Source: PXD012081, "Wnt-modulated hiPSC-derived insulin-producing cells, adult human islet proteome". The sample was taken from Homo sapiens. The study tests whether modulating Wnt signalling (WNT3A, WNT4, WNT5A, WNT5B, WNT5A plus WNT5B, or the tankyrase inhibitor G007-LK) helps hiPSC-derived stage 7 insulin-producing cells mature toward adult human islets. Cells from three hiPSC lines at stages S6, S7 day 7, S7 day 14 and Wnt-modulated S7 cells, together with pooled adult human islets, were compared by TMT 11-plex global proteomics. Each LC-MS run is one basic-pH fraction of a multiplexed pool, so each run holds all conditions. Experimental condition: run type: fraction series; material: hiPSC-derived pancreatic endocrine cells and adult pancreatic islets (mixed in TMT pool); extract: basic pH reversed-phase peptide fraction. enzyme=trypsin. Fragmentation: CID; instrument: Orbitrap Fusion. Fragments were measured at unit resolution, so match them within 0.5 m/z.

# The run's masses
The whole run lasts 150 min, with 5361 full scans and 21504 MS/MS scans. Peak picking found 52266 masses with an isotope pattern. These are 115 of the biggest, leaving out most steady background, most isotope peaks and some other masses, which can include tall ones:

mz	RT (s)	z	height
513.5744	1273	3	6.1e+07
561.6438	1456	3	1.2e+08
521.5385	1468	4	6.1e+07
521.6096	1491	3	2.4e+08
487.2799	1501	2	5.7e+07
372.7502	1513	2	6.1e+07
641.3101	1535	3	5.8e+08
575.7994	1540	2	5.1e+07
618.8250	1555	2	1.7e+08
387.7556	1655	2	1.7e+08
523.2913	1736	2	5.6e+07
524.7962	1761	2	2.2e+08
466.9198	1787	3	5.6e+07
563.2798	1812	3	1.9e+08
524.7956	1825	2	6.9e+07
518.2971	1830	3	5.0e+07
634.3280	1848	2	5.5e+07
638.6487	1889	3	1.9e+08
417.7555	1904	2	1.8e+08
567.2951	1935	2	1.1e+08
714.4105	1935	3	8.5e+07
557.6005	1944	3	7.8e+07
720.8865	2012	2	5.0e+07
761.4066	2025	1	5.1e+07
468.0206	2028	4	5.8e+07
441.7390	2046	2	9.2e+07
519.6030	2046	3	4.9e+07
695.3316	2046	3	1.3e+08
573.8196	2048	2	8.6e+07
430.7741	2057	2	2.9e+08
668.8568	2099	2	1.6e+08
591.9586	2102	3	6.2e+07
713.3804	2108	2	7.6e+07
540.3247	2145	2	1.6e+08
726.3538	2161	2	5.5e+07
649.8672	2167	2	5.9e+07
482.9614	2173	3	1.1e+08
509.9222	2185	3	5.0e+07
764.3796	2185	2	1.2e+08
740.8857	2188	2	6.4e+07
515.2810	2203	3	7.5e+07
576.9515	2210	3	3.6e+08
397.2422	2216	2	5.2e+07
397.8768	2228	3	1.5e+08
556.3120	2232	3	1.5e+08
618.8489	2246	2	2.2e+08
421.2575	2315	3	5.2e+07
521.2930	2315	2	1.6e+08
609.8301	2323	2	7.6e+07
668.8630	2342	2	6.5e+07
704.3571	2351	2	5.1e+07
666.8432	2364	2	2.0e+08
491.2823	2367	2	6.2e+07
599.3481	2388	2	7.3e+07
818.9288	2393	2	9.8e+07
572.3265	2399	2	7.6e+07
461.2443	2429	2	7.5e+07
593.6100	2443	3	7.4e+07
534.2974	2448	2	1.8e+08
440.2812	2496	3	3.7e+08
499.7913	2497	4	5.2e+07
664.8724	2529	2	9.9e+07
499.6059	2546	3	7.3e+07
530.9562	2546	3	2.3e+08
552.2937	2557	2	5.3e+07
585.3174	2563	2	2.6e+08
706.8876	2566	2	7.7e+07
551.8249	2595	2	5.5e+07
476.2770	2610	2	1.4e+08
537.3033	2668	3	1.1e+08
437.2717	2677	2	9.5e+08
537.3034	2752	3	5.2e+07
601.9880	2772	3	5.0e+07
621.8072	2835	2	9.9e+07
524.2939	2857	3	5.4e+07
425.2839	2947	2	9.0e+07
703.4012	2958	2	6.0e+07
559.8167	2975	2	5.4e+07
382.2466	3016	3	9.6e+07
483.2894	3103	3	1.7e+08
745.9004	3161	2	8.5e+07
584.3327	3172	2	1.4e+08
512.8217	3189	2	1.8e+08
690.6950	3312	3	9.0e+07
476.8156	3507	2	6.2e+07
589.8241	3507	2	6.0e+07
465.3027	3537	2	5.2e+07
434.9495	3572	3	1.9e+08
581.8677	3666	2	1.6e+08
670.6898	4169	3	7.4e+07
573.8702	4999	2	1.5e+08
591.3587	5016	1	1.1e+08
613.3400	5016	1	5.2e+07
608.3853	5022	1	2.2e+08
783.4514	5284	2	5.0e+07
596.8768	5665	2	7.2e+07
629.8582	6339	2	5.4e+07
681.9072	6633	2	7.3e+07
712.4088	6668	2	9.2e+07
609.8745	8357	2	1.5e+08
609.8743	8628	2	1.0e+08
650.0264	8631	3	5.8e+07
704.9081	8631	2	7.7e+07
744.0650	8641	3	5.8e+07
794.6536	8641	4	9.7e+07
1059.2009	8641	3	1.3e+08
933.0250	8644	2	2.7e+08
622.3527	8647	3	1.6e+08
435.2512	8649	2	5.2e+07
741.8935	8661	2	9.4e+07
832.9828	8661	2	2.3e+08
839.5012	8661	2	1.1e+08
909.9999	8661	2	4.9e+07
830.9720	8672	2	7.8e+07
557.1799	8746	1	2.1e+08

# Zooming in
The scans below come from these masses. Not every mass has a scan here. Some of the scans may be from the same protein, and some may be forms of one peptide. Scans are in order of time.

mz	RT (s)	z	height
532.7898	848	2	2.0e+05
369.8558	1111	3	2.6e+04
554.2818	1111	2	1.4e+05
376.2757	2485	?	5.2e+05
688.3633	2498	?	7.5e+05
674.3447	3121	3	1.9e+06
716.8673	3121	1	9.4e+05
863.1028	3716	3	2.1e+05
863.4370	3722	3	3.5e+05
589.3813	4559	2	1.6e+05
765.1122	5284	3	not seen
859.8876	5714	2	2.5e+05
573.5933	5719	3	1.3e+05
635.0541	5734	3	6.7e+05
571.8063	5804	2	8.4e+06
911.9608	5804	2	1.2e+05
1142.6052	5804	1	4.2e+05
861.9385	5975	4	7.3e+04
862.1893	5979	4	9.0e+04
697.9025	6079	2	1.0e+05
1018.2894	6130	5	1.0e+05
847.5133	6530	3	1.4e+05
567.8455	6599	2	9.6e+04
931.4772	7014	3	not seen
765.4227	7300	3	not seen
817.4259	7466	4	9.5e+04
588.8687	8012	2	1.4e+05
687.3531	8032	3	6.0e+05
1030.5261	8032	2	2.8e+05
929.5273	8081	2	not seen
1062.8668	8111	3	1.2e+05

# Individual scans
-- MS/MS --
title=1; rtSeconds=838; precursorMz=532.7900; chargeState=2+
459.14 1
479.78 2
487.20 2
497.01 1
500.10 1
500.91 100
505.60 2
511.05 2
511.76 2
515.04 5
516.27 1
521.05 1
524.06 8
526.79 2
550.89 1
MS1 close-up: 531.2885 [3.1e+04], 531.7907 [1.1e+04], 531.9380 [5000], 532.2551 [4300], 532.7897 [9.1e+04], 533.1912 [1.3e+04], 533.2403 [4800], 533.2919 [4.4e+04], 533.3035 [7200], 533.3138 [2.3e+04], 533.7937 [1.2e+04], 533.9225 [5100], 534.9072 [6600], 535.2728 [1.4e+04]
Candidates:
1) (+229.16)-GGM(+15.99)LTNAR (prob. 0.60)
Source protein: Small ribosomal subunit protein uS2m (MRPS2, Q9Y399), if the peptide is right
Fragment matches: -

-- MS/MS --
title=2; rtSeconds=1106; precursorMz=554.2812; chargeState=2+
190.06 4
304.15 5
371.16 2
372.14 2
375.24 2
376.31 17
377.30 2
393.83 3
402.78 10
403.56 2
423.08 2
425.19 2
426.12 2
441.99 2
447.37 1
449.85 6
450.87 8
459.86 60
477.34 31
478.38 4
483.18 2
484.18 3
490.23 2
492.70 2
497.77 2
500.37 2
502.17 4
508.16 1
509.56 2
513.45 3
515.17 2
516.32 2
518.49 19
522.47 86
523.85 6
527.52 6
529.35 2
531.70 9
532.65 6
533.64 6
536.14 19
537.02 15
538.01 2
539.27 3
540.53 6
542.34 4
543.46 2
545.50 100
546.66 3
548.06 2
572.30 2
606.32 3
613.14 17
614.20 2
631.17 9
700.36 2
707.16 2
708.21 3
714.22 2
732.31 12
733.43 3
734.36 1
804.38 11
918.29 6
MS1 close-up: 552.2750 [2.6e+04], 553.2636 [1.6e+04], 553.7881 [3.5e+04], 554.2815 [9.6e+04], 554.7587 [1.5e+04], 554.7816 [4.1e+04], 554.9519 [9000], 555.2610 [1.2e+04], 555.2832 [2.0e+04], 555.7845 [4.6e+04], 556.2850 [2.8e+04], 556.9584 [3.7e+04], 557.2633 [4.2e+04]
Candidates:
1) (+42.01)-M(+15.99)NPTETK(+229.16) (prob. 0.99)
Source protein: Calpastatin (CAST, P20810)
Fragment matches: 190.06 (b1) | 304.15 (b2) | 376.31 (y1) | 377.30 (y1+i) | 402.78 (y5(2+)) | 459.86 (y6(2+)) | 477.34 (y2) | 478.38 (y2+i) | 484.18 (b4-H2O) | 502.17 (b4) | 545.50 (precursor-H2O(2+)) | 606.32 (y3) | 613.14 (b5-H2O) | 631.17 (b5) | 714.22 (b6-H2O) | 732.31 (b6) | 733.43 (b6+i) | 804.38 (y5)

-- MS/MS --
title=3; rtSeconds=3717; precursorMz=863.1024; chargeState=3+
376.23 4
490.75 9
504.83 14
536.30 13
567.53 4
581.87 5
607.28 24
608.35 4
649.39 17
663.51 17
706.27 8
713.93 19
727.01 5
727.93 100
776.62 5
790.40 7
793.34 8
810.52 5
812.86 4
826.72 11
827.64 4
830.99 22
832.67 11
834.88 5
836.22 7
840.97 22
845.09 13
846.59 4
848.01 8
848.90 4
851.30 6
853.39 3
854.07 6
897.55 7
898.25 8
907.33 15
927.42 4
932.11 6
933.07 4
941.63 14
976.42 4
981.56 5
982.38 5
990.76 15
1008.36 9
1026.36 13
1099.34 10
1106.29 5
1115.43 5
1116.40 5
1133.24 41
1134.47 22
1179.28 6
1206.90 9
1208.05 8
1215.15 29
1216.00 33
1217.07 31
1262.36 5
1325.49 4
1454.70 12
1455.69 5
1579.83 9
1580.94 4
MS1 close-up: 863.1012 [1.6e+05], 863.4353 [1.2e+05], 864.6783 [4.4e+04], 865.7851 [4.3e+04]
Candidates:
1) (+229.16)-C(+57.02)TC(+57.02)K(+229.16)PGYEPENSVAC(+57.02)K(+229.16) (prob. 0.99)
Source protein: Ephrin type-B receptor 1 (EPHB1, P54762)
Fragment matches: 376.23 (y1) | 504.83 (b4(2+)) | 536.30 (y2) | 567.53 (y8(2+)) | 581.87 (b6(2+)) | 607.28 (y3) | 608.35 (y3+i) | 663.51 (b7(2+)) | 706.27 (y4) | 727.93 (b8(2+)) | 790.40 (y12(2+)) | 793.34 (y5) | 840.97 (b10(2+)) | 907.33 (y6) | 941.63 (b12(2+)) | 990.76 (b13(2+)) | 1008.36 (b4) | 1026.36 (b14(2+)) | 1099.34 (y15(2+)) | 1133.24 (y8) | 1325.49 (b7) | 1454.70 (b8) | 1455.69 (b8+i) | 1579.83 (y12) | 1580.94 (y12+i)

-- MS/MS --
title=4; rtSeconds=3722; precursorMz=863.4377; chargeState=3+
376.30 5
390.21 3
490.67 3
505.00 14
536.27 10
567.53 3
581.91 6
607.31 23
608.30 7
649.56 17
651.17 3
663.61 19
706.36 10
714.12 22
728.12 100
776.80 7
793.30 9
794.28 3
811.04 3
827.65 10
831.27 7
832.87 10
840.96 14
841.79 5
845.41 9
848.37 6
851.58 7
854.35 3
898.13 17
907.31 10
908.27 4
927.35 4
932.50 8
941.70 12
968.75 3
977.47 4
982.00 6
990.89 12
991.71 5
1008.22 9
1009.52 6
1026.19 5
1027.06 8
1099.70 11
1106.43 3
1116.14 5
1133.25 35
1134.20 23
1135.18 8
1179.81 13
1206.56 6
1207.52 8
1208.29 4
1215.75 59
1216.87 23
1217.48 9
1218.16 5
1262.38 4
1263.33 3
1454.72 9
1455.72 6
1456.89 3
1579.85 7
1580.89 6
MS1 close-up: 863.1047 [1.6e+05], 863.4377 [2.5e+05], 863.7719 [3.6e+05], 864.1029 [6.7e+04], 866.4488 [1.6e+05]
Candidates:
1) (+229.16)-C(+57.02)TC(+57.02)K(+229.16)PGYEPENSVAC(+57.02)K(+229.16) isolated at M+1 (prob. 0.99)
Source protein: Ephrin type-B receptor 1 (EPHB1, P54762)
Fragment matches: 376.30 (y1) | 390.21 (b1) | 505.00 (b4(2+)) | 536.27 (y2) | 567.53 (y8(2+)) | 581.91 (b6(2+)) | 607.31 (y3) | 608.30 (y3+i) | 651.17 (b3) | 663.61 (b7(2+)) | 706.36 (y4) | 728.12 (b8(2+)) | 793.30 (y5) | 794.28 (y5+i) | 840.96 (b10(2+)) | 898.13 (b11(2+)) | 907.31 (y6) | 908.27 (y6+i) | 932.50 (b12-H2O(2+)) | 941.70 (b12(2+)) | 982.00 (b13-H2O(2+)) | 990.89 (b13(2+)) | 1099.70 (y15(2+)) | 1106.43 (b15(2+)) | 1133.25 (y8) | 1134.20 (y8+i) | 1262.38 (y9) | 1263.33 (y9+i) | 1454.72 (b8) | 1455.72 (b8+i) | 1579.85 (y12) | 1580.89 (y12+i)

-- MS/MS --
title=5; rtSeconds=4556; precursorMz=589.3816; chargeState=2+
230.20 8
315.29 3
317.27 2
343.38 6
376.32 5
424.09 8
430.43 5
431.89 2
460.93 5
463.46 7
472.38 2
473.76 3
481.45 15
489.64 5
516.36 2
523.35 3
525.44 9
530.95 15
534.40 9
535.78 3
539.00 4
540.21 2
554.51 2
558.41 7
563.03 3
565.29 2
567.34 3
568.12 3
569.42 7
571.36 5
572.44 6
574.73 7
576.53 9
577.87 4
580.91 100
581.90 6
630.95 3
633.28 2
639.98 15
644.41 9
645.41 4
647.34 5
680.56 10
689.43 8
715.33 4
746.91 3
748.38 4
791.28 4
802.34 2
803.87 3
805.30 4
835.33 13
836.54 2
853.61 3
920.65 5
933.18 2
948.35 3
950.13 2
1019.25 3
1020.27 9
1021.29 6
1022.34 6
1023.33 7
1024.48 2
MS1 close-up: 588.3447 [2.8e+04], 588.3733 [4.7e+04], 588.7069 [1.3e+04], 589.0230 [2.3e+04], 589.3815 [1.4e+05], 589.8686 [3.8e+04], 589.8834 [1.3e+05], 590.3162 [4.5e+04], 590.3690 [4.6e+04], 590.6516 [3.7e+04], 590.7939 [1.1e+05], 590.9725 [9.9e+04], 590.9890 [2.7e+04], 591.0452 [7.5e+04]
Candidates:
1) (+229.16)-LSTLASK(+229.16) (prob. 0.99)
Source protein: Protein CIP2A (CIP2A, Q8TCG1)
Fragment matches: 343.38 (b1) | 376.32 (y1) | 430.43 (b2) | 463.46 (y2) | 516.36 (y3-H2O) | 534.40 (y3) | 644.41 (b4) | 645.41 (b4+i) | 715.33 (b5) | 835.33 (y6)

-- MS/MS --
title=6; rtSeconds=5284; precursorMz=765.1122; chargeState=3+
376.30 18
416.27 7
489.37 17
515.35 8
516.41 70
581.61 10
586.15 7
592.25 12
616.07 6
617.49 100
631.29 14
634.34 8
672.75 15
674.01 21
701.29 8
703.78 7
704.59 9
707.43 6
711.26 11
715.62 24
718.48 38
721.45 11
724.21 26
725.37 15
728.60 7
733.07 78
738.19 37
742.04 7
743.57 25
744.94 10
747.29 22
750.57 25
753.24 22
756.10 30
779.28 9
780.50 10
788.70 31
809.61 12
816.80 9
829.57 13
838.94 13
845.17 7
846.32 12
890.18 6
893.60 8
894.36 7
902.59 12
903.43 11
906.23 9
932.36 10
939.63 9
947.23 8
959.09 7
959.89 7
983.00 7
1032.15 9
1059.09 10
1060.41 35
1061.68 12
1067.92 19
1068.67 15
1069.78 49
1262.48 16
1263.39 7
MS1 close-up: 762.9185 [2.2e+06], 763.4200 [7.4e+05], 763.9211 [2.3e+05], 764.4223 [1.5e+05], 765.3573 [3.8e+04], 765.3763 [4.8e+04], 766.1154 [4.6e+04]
Candidates:
1) (+229.16)-VEK(+229.16)TDSDLTQTQLK(+229.16) (prob. 0.99)
Source protein: Protein angel homolog 2 (ANGEL2, Q5VTE6)
Fragment matches: 376.30 (y1) | 489.37 (y2) | 516.41 (b5(2+)) | 617.49 (y3 or b7(2+)) | 674.01 (b8(2+)) | 715.62 (b9-H2O(2+)) | 718.48 (y4) | 788.70 (b10(2+)) | 838.94 (b11(2+)) | 983.00 (y13(2+))

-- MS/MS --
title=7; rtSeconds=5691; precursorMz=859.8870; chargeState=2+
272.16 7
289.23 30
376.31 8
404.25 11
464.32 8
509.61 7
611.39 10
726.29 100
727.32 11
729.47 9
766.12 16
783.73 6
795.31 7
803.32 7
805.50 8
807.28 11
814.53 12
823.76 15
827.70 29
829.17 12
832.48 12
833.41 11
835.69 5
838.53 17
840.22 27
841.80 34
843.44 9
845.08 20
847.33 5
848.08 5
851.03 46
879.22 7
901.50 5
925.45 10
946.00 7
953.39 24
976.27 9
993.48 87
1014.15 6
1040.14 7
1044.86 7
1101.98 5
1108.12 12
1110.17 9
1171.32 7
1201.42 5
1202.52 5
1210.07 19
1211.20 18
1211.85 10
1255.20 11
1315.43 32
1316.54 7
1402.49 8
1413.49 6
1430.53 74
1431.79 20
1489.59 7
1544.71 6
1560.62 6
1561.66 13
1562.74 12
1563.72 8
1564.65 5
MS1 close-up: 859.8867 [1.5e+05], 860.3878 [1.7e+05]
Candidates:
1) (+229.16)-SFFDNISC(+57.02)DDNR (prob. 0.99)
Source protein: Protein LSM14 homolog A (LSM14A, Q8ND56)
Fragment matches: 272.16 (y2-NH3) | 289.23 (y2 or a1) | 404.25 (y3) | 464.32 (b2) | 611.39 (b3) | 726.29 (b4) | 727.32 (b4+i) | 766.12 (y6) | 840.22 (b5) | 851.03 (precursor-H2O(2+)) | 879.22 (y7) | 925.45 (a6) | 953.39 (b6) | 976.27 (y8-NH3) | 993.48 (y8) | 1108.12 (y9) | 1255.20 (y10) | 1315.43 (b9) | 1316.54 (b9+i) | 1402.49 (y11) | 1413.49 (b10-NH3) | 1430.53 (b10) | 1544.71 (b11)

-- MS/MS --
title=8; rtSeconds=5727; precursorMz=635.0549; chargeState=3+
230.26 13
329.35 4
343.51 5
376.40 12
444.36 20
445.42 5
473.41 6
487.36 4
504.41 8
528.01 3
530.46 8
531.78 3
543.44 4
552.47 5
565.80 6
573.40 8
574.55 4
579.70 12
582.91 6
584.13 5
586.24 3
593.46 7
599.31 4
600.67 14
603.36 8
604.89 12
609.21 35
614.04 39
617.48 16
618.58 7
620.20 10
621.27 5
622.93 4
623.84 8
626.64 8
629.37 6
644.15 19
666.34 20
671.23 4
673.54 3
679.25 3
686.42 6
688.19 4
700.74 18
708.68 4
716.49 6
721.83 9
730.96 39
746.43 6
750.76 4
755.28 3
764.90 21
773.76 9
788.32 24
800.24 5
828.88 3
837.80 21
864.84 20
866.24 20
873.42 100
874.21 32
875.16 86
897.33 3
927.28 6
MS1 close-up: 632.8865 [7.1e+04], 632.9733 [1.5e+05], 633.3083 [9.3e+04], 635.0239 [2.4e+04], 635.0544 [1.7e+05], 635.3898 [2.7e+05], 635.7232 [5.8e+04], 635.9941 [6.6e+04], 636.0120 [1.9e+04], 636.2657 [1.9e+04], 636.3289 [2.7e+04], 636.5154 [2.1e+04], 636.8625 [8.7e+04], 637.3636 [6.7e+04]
Candidates:
1) (+229.16)-VDELNK(+229.16)EIQK(+229.16) (prob. 0.99)
Source protein: Formin-binding protein 1 (FNBP1, Q96RU3)
Fragment matches: 329.35 (b1) | 376.40 (y1) | 444.36 (b2) | 445.42 (b2+i) | 504.41 (y2) | 552.47 (y5(2+)) | 573.40 (b3) | 574.55 (b3+i) | 579.70 (b6(2+)) | 609.21 (y6(2+)) | 617.48 (y3) | 618.58 (y3+i) | 644.15 (b7(2+)) | 666.34 (y7(2+)) | 686.42 (b4) | 700.74 (b8(2+)) | 746.43 (y4) | 764.90 (b9(2+)) | 788.32 (y9(2+))

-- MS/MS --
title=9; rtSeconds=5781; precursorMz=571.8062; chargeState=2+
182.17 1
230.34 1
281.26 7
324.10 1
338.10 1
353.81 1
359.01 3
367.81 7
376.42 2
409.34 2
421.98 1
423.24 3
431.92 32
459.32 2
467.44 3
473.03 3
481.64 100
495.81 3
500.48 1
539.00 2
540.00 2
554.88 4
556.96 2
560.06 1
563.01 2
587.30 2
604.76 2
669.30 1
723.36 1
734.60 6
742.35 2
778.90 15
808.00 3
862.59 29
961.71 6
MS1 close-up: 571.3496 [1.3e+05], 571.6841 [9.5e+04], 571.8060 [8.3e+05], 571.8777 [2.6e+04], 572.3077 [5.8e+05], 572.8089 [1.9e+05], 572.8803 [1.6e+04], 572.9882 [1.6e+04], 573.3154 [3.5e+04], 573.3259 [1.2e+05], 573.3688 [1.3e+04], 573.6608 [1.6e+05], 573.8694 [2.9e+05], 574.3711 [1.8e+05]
Candidates:
1) (+229.16)-GVNSFQVY (prob. 0.99)
Source protein: Dihydropyrimidinase-related protein 1 (CRMP1, Q14194)
Fragment matches: 182.17 (y1) | 281.26 (y2) | 409.34 (y3) | 563.01 (precursor-H2O(2+)) | 587.30 (b4) | 734.60 (b5) | 862.59 (b6) | 961.71 (b7)

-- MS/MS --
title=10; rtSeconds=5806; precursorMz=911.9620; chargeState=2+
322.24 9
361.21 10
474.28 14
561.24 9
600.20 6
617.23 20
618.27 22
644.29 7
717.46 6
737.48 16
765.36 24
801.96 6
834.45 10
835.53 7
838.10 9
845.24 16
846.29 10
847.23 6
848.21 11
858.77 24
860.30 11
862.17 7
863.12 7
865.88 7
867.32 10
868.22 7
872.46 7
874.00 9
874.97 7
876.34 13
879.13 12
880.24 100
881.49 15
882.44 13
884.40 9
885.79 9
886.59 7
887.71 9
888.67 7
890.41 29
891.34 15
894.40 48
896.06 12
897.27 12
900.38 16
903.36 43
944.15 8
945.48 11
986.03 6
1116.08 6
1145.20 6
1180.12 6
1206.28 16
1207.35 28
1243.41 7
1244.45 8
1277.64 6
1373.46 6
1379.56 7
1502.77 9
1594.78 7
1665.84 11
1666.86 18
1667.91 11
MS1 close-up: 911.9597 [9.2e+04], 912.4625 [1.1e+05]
Candidates:
1) (+229.16)-SQGDNNVSLVEEFR (prob. 0.90)
Source protein: Ubiquitin carboxyl-terminal hydrolase 3 (USP3, Q9Y6I4)
Fragment matches: 322.24 (y2) | 474.28 (a3) | 600.20 (b4-NH3) | 617.23 (b4) | 845.24 (b6) | 846.29 (b6+i) | 862.17 (y7-NH3) | 879.13 (y7) | 944.15 (b7) | 1206.28 (y10) | 1243.41 (b10)

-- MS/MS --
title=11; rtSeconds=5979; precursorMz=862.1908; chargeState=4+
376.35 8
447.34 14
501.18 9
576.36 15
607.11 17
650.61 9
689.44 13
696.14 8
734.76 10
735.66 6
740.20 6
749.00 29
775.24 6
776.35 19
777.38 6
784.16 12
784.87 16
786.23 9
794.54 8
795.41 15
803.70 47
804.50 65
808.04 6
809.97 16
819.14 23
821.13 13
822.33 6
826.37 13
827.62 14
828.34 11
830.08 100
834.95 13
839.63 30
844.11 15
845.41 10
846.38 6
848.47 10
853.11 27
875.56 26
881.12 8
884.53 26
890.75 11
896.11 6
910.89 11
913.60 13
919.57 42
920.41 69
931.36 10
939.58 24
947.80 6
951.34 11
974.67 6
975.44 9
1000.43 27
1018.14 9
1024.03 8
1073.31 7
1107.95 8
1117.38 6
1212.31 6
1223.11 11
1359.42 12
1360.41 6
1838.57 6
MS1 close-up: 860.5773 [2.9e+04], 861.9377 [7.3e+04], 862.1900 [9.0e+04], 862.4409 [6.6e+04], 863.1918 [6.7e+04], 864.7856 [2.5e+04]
Candidates:
1) (+229.16)-QEASTGQSPEDHASLAPPLSPDHSSLEAK(+229.16) isolated at M+1 (prob. 0.98)
Source protein: Nestin (NES, P48681)
Fragment matches: 376.35 (y1) | 447.34 (y2) | 576.36 (y3) | 607.11 (y9(2+)) | 650.61 (y17(3+) or y10(2+)) | 689.44 (y4) | 696.14 (y18(3+)) | 734.76 (y19(3+)) | 749.00 (b12(2+)) | 776.35 (y5) | 777.38 (y5+i) | 803.70 (b6 or y13(2+)) | 809.97 (y21(3+)) | 819.14 (b14-H2O(2+)) | 828.34 (b14(2+)) | 839.63 (y14(2+)) | 845.41 (y6-H2O) | 875.56 (b15-H2O(2+) or y23-H2O(3+)) | 884.53 (b15(2+)) | 890.75 (b24(3+)) | 896.11 (y15(2+)) | 910.89 (b16-H2O(2+)) | 913.60 (b7-H2O or b25-H2O(3+)) | 919.57 (b25(3+)) | 920.41 (b16(2+)) | 931.36 (b7) | 939.58 (y16(2+)) | 975.44 (y17(2+)) | 1024.03 (b28(3+) or y28-H2O(3+)) | 1117.38 (b20(2+)) | 1223.11 (b22(2+)) | 1359.42 (b11) | 1360.41 (b11+i)

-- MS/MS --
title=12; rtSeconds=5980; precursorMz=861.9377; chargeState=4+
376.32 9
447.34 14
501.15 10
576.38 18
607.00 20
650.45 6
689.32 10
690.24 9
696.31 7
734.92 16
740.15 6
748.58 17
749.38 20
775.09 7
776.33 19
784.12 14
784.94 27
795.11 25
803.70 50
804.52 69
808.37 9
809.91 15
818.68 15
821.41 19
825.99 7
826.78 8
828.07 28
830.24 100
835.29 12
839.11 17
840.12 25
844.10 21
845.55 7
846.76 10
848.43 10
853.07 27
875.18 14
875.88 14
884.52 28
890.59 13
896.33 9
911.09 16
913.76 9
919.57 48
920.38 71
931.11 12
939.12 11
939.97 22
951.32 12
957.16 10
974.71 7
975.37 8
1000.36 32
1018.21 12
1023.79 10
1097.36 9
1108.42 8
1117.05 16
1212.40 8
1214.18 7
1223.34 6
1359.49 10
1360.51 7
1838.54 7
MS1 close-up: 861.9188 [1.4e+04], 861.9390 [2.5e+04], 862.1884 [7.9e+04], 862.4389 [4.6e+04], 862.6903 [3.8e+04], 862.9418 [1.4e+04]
Candidates:
1) (+229.16)-QEASTGQSPEDHASLAPPLSPDHSSLEAK(+229.16) (prob. 0.99)
Source protein: Nestin (NES, P48681)
Fragment matches: 376.32 (y1) | 447.34 (y2) | 576.38 (y3) | 607.00 (y9(2+)) | 689.32 (y4) | 696.31 (y18(3+)) | 776.33 (y5) | 809.91 (y21(3+)) | 828.07 (b14(2+)) | 839.11 (y22(3+) or y14(2+)) | 845.55 (y6-H2O) | 884.52 (b15(2+)) | 890.59 (b24(3+)) | 896.33 (y15(2+)) | 911.09 (b16-H2O(2+)) | 920.38 (b16(2+)) | 939.97 (y16(2+)) | 957.16 (b26(3+) or y26-H2O(3+)) | 975.37 (y17(2+)) | 1000.36 (y7 or b27(3+)) | 1097.36 (b9-H2O or y8-H2O) | 1117.05 (b20(2+)) | 1212.40 (y9) | 1223.34 (b22(2+)) | 1359.49 (b11) | 1360.51 (b11+i)

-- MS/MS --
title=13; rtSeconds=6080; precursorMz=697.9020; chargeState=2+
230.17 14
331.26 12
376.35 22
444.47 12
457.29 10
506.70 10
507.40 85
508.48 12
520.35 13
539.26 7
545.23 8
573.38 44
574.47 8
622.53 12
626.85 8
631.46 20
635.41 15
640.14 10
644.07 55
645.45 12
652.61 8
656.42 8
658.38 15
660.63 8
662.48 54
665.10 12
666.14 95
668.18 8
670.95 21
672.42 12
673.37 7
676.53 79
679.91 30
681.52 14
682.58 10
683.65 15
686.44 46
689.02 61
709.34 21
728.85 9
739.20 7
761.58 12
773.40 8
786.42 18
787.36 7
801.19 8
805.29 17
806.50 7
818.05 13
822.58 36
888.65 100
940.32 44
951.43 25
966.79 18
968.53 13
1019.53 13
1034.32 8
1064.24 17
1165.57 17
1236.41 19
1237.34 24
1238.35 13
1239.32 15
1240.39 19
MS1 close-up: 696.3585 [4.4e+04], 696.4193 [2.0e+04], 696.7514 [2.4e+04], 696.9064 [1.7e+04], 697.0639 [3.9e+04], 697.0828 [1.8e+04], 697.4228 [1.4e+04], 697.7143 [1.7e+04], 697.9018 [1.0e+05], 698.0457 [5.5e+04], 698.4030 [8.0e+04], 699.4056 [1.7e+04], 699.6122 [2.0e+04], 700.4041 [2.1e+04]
Candidates:
1) (+229.16)-TIEISDMK(+229.16) (prob. 0.99)
Source protein: Ankyrin repeat and BTB/POZ domain-containing protein 2 (ABTB2, Q8N961)
Fragment matches: 331.26 (b1) | 376.35 (y1) | 444.47 (b2) | 507.40 (y2) | 508.48 (y2+i) | 545.23 (a3) | 573.38 (b3) | 574.47 (b3+i) | 622.53 (y3) | 686.44 (b4) | 689.02 (precursor-H2O(2+)) | 709.34 (y4) | 773.40 (b5) | 822.58 (y5) | 888.65 (b6) | 951.43 (y6) | 1019.53 (b7)

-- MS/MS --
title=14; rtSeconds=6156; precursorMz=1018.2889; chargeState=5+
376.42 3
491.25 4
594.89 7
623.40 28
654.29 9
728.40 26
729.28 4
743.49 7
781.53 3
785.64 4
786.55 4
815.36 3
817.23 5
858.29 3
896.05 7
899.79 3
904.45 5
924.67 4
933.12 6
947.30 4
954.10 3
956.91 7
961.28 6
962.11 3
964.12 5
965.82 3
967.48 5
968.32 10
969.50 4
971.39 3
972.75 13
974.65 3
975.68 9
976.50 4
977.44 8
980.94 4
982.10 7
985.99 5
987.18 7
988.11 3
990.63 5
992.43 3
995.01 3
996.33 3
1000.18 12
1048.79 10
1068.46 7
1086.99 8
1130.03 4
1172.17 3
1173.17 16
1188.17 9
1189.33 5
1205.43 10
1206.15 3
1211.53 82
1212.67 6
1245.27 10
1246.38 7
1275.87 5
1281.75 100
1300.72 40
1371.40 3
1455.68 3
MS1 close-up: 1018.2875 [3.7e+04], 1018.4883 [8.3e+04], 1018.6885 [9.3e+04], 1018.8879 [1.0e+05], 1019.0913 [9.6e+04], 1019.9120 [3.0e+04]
Candidates:
1) (+229.16)-QEK(+229.16)PVNGEDK(+229.16)GDSGVDTQNSEGNADEEDPLGPNC(+57.02)YYDK(+229.16) (prob. 0.99)
Source protein: Protein LSM14 homolog A (LSM14A, Q8ND56)
Fragment matches: 491.25 (y2) | 623.40 (y8(2+)) | 654.29 (y3) | 728.40 (b9(2+) or y10(2+)) | 817.23 (y4) | 968.32 (b21(3+)) | 972.75 (y14(2+)) | 977.44 (y5) | 1048.79 (b24(3+)) | 1173.17 (b27(3+)) | 1188.17 (y7) | 1189.33 (y7+i) | 1205.43 (y29-H2O(3+) or b28-H2O(3+)) | 1245.27 (y8) | 1246.38 (y8+i) | 1281.75 (b30(3+)) | 1300.72 (b31(3+))

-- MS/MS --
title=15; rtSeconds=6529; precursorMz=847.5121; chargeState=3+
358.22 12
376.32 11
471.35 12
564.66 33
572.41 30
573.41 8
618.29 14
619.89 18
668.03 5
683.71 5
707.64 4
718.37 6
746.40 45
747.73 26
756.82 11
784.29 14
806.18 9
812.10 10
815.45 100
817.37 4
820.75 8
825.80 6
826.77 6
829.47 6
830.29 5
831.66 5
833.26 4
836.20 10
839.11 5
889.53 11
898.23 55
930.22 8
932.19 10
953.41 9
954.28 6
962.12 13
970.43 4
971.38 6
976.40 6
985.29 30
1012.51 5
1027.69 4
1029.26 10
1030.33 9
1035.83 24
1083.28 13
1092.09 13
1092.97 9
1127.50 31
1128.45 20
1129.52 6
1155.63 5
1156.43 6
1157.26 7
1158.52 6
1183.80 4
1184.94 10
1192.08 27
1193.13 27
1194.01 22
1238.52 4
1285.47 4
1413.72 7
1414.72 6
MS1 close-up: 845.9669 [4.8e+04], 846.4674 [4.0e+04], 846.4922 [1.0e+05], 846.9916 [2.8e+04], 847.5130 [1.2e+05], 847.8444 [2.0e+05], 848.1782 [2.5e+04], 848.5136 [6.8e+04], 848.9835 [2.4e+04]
Candidates:
1) (+229.16)-QIFQPSVQQQPTK(+229.16)PVK(+229.16) (prob. 0.99)
Source protein: Zinc finger MYM-type protein 2 (ZMYM2, Q9UBW7)
Fragment matches: 358.22 (b1) | 376.32 (y1) | 471.35 (b2) | 564.66 (y6(2+)) | 572.41 (y3) | 573.41 (y3+i) | 618.29 (b3) | 746.40 (b4) | 756.82 (y9(2+)) | 806.18 (y10(2+)) | 815.45 (a5) | 889.53 (y12-NH3(2+) or y12-H2O(2+)) | 898.23 (y12(2+)) | 962.12 (y13(2+)) | 985.29 (b13(2+)) | 1035.83 (y14(2+)) | 1083.28 (b15(2+) or y15-H2O(2+)) | 1092.09 (y15(2+)) | 1413.72 (b10) | 1414.72 (b10+i)

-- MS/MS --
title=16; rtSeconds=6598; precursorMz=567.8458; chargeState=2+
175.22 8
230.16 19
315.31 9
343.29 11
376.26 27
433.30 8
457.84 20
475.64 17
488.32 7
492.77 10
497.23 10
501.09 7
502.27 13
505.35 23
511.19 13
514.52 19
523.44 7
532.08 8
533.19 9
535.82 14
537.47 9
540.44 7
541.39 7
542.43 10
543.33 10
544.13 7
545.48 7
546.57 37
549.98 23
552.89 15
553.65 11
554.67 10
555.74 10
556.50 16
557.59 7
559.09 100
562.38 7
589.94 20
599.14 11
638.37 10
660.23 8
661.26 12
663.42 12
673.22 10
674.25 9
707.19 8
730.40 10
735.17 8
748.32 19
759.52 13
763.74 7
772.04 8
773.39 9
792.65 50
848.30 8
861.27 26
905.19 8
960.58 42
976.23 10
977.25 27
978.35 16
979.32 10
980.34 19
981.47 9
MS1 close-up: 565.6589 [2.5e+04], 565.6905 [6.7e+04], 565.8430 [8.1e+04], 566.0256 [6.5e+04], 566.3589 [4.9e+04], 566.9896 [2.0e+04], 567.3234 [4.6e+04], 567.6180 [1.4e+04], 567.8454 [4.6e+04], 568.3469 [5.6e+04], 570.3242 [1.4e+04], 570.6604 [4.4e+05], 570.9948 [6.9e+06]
Candidates:
1) (+229.16)-IGNFSIVR (prob. 0.99)
Source protein: Rho guanine nucleotide exchange factor 18 (ARHGEF18, Q6ZSZ5)
Fragment matches: 175.22 (y1) | 315.31 (a1) | 343.29 (b1) | 497.23 (b3-NH3) | 559.09 (precursor-H2O(2+)) | 661.26 (b4) | 730.40 (b5-H2O) | 748.32 (b5) | 792.65 (y7) | 861.27 (b6) | 960.58 (b7)

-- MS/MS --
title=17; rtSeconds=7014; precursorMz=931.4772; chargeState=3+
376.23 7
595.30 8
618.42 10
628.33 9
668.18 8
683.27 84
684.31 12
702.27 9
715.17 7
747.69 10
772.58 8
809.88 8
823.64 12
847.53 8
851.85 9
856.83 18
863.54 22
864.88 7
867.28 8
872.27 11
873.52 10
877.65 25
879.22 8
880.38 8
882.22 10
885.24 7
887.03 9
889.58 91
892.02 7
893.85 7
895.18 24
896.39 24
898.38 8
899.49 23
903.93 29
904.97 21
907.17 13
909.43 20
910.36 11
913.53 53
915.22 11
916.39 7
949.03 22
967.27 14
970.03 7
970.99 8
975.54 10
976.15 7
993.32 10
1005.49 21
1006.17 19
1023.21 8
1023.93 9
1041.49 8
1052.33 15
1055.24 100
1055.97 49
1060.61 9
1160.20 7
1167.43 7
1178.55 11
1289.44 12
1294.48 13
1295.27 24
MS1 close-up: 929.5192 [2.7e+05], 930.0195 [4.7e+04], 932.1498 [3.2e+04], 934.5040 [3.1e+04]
Candidates:
1) (+229.16)-K(+229.16)EM(+15.99)SADVVC(+57.02)MSLANVPPGEQR (prob. 0.80)
2) (+229.16)-K(+229.16)EMSADVVC(+57.02)M(+15.99)SLANVPPGEQR (prob. 0.15)
Source protein: Splicing factor 3B subunit 3 (SF3B3, Q15393)
Fragment matches under the best match: 618.42 (b7(2+)) | 683.27 (y6) | 684.31 (y6+i) | 856.83 (b11(2+)) | 863.54 (b3) | 913.53 (b12(2+)) | 949.03 (b13(2+)) | 967.27 (y9) | 1006.17 (b14(2+)) | 1055.24 (b15(2+)) | 1167.43 (y11)

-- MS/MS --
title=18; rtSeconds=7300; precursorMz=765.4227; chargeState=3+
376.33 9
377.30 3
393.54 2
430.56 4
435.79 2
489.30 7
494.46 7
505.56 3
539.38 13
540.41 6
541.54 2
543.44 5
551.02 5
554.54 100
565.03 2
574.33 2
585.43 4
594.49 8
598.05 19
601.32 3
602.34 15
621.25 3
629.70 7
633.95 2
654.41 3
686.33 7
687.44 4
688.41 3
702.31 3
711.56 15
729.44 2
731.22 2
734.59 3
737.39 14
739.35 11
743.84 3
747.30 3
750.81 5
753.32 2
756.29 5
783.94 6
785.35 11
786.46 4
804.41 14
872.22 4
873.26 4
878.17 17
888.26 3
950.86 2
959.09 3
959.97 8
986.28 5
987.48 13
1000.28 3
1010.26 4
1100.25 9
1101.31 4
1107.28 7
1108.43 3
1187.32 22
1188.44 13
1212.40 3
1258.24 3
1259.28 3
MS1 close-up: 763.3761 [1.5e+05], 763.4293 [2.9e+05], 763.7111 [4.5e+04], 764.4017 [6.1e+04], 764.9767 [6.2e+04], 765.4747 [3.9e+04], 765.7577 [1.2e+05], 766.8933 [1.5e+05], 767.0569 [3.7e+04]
Candidates:
1) (+229.16)-EQQSWVISPPQPSPQK(+229.16) (prob. 0.99)
Source protein: Calmodulin-regulated spectrin-associated protein 2 (CAMSAP2, Q08AD1)
Fragment matches: 376.33 (y1) | 377.30 (y1+i) | 554.54 (y8(2+)) | 594.49 (b8(2+)) | 598.05 (y9(2+) or b3-NH3) | 601.32 (y3) | 654.41 (y10(2+)) | 702.31 (b4) | 785.35 (y5) | 786.46 (y5+i) | 804.41 (b12(2+)) | 888.26 (b5) | 959.97 (b15(2+)) | 987.48 (b6) | 1010.26 (y7) | 1100.25 (b7) | 1101.31 (b7+i) | 1187.32 (b8) | 1188.44 (b8+i)

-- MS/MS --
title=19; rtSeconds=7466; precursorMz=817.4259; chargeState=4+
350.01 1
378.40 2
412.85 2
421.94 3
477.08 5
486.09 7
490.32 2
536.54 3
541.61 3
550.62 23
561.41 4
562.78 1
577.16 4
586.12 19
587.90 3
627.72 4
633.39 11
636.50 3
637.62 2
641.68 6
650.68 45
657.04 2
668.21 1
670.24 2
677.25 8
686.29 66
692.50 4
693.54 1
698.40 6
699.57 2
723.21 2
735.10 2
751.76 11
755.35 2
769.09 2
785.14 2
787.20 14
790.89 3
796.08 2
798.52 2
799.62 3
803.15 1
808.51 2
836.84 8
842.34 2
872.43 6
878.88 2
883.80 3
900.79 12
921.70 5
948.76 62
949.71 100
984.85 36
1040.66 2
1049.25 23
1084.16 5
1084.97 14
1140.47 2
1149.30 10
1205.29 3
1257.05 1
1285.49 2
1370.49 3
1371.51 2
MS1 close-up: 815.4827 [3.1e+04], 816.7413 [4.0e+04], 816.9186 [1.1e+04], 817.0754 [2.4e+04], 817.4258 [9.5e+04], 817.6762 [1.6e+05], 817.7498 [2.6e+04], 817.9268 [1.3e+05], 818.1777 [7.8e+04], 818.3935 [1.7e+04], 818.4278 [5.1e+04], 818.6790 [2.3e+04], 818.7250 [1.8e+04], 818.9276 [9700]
Candidates:
1) (+229.16)-EMAHGSQEAEAPGAVAGAAEVPREPPILPR (prob. 0.99)
Source protein: NudC domain-containing protein 3 (NUDCD3, Q8IVD9)
Fragment matches: 421.94 (b6(2+)) | 550.62 (b8(2+)) | 561.41 (b3) | 586.12 (b9(2+)) | 633.39 (y19(3+)) | 650.68 (b10(2+)) | 657.04 (y20(3+)) | 686.29 (b11(2+)) | 692.50 (y6) | 693.54 (y6+i) | 698.40 (b4) | 699.57 (b4+i) | 751.76 (y14(2+)) | 755.35 (b5) | 787.20 (y15(2+)) | 836.84 (y16(2+)) | 883.80 (b16(2+)) | 900.79 (y18(2+)) | 948.76 (y19(2+)) | 984.85 (y20(2+)) | 1049.25 (y21(2+)) | 1084.97 (y22(2+)) | 1149.30 (y23(2+)) | 1370.49 (b11) | 1371.51 (b11+i)

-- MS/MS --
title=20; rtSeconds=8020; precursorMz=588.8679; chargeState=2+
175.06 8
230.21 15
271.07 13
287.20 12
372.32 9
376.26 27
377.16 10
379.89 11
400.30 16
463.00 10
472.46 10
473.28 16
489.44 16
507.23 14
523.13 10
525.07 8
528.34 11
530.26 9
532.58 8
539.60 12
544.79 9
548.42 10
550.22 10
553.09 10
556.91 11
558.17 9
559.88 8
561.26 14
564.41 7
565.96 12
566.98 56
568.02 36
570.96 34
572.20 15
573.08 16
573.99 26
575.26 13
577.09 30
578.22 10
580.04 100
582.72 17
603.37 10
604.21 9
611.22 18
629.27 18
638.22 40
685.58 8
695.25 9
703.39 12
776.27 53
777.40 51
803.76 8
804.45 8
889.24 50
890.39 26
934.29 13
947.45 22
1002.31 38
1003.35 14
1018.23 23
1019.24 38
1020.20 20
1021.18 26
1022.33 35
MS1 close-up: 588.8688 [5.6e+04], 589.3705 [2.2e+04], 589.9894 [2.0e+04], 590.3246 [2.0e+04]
Candidates:
1) (+229.16)-GLGATFILR (prob. 0.99)
Source protein: Large ribosomal subunit protein bL19m (MRPL19, P49406)
Fragment matches: 175.06 (y1) | 271.07 (y2-NH3) | 287.20 (b1) | 400.30 (b2) | 528.34 (b4) | 580.04 (precursor-H2O(2+)) | 611.22 (b5-H2O) | 629.27 (b5) | 776.27 (b6) | 889.24 (b7) | 1002.31 (b8) | 1003.35 (b8+i)

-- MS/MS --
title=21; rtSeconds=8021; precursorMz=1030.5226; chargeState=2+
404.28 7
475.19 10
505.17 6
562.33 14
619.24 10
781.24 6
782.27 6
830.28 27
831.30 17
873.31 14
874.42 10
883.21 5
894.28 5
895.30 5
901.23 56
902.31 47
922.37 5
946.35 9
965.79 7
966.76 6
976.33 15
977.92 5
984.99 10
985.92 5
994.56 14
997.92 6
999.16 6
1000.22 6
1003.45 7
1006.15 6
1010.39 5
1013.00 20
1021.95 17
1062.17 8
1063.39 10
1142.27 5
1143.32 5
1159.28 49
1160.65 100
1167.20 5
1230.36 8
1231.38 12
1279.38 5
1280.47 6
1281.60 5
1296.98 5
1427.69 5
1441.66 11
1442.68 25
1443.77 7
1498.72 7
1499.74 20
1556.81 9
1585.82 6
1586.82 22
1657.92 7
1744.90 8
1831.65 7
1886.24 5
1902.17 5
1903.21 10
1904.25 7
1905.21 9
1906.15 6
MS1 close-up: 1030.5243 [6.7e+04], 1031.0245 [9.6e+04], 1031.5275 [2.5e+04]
Candidates:
1) (+229.16)-SSASGPNAPPALFELC(+57.02)GR (prob. 0.99)
Source protein: Leucine-rich repeat-containing protein 41 (LRRC41, Q15345)
Fragment matches: 404.28 (b2) | 475.19 (b3) | 505.17 (y4) | 562.33 (b4) | 619.24 (b5) | 781.24 (y6) | 830.28 (b7) | 831.30 (b7+i) | 873.31 (a8) | 883.21 (b8-H2O) | 894.28 (y7) | 901.23 (b8) | 1159.28 (y10) | 1230.36 (y11) | 1441.66 (y13) | 1498.72 (y14) | 1585.82 (y15)

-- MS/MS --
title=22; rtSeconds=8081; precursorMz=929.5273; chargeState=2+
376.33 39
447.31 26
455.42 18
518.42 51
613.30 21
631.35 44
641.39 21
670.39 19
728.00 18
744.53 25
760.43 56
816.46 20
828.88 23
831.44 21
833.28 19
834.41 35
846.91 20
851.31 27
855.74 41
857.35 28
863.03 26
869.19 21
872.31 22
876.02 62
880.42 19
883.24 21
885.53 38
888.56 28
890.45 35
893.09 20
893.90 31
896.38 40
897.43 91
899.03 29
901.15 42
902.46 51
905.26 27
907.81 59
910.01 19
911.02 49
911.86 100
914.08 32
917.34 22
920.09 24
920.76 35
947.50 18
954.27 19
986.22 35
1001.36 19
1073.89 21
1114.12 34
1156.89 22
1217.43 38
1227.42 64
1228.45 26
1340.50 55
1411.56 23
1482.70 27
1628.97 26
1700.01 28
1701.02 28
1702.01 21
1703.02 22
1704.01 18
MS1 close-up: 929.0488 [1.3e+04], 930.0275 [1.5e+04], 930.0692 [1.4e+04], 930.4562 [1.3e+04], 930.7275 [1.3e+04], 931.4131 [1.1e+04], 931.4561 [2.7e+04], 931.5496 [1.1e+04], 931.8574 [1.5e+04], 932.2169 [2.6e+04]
Candidates:
1) (+229.16)-PQWSEEQLIAAK(+229.16) (prob. 0.99)
Source protein: Bifunctional phosphoribosylaminoimidazole carboxylase/phosphoribosylaminoimidazole succinocarboxamide synthetase (PAICS, P22234)
Fragment matches: 376.33 (y1) | 447.31 (y2) | 518.42 (y3) | 613.30 (a3 or y4-H2O) | 631.35 (y4) | 641.39 (b3) | 728.00 (b4) | 744.53 (y5) | 857.35 (b5) | 872.31 (y6) | 920.76 (precursor-H2O(2+)) | 986.22 (b6) | 1001.36 (y7) | 1114.12 (b7) | 1217.43 (y9) | 1227.42 (b8) | 1228.45 (b8+i) | 1340.50 (b9) | 1411.56 (b10) | 1482.70 (b11)

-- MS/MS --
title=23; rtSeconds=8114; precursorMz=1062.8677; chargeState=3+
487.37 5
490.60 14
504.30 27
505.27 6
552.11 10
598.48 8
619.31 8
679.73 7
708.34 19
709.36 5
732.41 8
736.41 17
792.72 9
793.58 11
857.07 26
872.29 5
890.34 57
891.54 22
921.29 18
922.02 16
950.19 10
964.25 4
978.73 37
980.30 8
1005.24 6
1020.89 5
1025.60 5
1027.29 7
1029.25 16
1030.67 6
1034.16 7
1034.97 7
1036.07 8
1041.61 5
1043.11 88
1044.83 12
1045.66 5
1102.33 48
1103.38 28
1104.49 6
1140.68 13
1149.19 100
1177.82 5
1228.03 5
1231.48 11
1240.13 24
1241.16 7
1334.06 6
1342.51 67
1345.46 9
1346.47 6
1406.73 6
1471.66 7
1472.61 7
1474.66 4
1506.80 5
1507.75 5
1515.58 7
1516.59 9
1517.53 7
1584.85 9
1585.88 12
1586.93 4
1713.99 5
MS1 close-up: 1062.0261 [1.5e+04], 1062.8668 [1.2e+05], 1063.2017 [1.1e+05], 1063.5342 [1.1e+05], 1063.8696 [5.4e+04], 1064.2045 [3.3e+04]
Candidates:
1) (+229.16)-SYIDRDSEYLLQENEPDGTLDQK(+229.16) (prob. 0.99)
Source protein: ATP-dependent DNA/RNA helicase DHX36 (DHX36, Q9H2U1)
Fragment matches: 490.60 (b6(2+)) | 504.30 (y2) | 505.27 (y2+i) | 552.11 (y8(2+)) | 619.31 (y3) | 679.73 (b9(2+)) | 708.34 (b4) | 709.36 (b4+i) | 732.41 (y4) | 736.41 (b10(2+)) | 792.72 (b11(2+) or y12-H2O(2+)) | 857.07 (b12(2+)) | 872.29 (y6-H2O) | 890.34 (y6) | 921.29 (b13(2+)) | 978.73 (b14(2+)) | 1005.24 (y7) | 1043.11 (b15(2+)) | 1102.33 (y8) | 1103.38 (y8+i) | 1149.19 (b17(2+)) | 1228.03 (b19(2+)) | 1231.48 (y9) | 1240.13 (y19(2+)) | 1342.51 (b21(2+)) | 1345.46 (y10) | 1346.47 (y10+i) | 1471.66 (b10) | 1472.61 (b10+i) | 1474.66 (y11) | 1584.85 (b11)

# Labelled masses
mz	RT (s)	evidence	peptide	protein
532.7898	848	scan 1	(+229.16)-GGM(+15.99)LTNAR (uncertain)	MRPS2, if the peptide is right
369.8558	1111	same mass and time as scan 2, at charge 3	(+42.01)-M(+15.99)NPTETK(+229.16)	CAST
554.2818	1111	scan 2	(+42.01)-M(+15.99)NPTETK(+229.16)	CAST
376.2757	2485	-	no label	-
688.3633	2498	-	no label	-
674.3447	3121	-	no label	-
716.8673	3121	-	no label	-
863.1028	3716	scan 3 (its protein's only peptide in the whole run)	(+229.16)-C(+57.02)TC(+57.02)K(+229.16)PGYEPENSVAC(+57.02)K(+229.16)	EPHB1 (rests on one peptide)
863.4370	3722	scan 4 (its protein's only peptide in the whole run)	(+229.16)-C(+57.02)TC(+57.02)K(+229.16)PGYEPENSVAC(+57.02)K(+229.16) isolated at M+1	EPHB1 (rests on one peptide)
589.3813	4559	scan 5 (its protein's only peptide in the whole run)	(+229.16)-LSTLASK(+229.16)	CIP2A (rests on one peptide)
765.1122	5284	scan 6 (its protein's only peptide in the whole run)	(+229.16)-VEK(+229.16)TDSDLTQTQLK(+229.16)	ANGEL2 (rests on one peptide)
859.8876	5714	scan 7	(+229.16)-SFFDNISC(+57.02)DDNR	LSM14A
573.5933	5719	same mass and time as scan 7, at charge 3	(+229.16)-SFFDNISC(+57.02)DDNR	LSM14A
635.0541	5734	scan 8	(+229.16)-VDELNK(+229.16)EIQK(+229.16)	FNBP1
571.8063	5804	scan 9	(+229.16)-GVNSFQVY	CRMP1
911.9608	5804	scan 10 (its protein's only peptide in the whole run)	(+229.16)-SQGDNNVSLVEEFR	USP3 (rests on one peptide)
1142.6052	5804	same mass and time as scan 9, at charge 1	(+229.16)-GVNSFQVY	CRMP1
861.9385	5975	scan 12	(+229.16)-QEASTGQSPEDHASLAPPLSPDHSSLEAK(+229.16)	NES
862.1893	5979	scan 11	(+229.16)-QEASTGQSPEDHASLAPPLSPDHSSLEAK(+229.16) isolated at M+1	NES
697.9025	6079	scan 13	(+229.16)-TIEISDMK(+229.16)	ABTB2
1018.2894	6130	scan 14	(+229.16)-QEK(+229.16)PVNGEDK(+229.16)GDSGVDTQNSEGNADEEDPLGPNC(+57.02)YYDK(+229.16)	LSM14A
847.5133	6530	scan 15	(+229.16)-QIFQPSVQQQPTK(+229.16)PVK(+229.16)	ZMYM2
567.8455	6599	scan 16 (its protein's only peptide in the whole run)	(+229.16)-IGNFSIVR	ARHGEF18 (rests on one peptide)
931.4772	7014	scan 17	(+229.16)-K(+229.16)EM(+15.99)SADVVC(+57.02)MSLANVPPGEQR (site uncertain)	SF3B3
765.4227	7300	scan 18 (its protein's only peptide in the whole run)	(+229.16)-EQQSWVISPPQPSPQK(+229.16)	CAMSAP2 (rests on one peptide)
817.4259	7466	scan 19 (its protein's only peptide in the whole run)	(+229.16)-EMAHGSQEAEAPGAVAGAAEVPREPPILPR	NUDCD3 (rests on one peptide)
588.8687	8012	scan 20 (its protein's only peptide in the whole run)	(+229.16)-GLGATFILR	MRPL19 (rests on one peptide)
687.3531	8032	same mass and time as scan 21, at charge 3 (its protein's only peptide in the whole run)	(+229.16)-SSASGPNAPPALFELC(+57.02)GR	LRRC41 (rests on one peptide)
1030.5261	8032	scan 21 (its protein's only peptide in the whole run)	(+229.16)-SSASGPNAPPALFELC(+57.02)GR	LRRC41 (rests on one peptide)
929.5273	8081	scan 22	(+229.16)-PQWSEEQLIAAK(+229.16)	PAICS
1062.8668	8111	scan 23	(+229.16)-SYIDRDSEYLLQENEPDGTLDQK(+229.16)	DHX36

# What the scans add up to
- Scans 7 and 14: 2 peptides of Protein LSM14 homolog A (LSM14A, Q8ND56). These scans cover residues 328-365 and 368-379 of its 463 residues.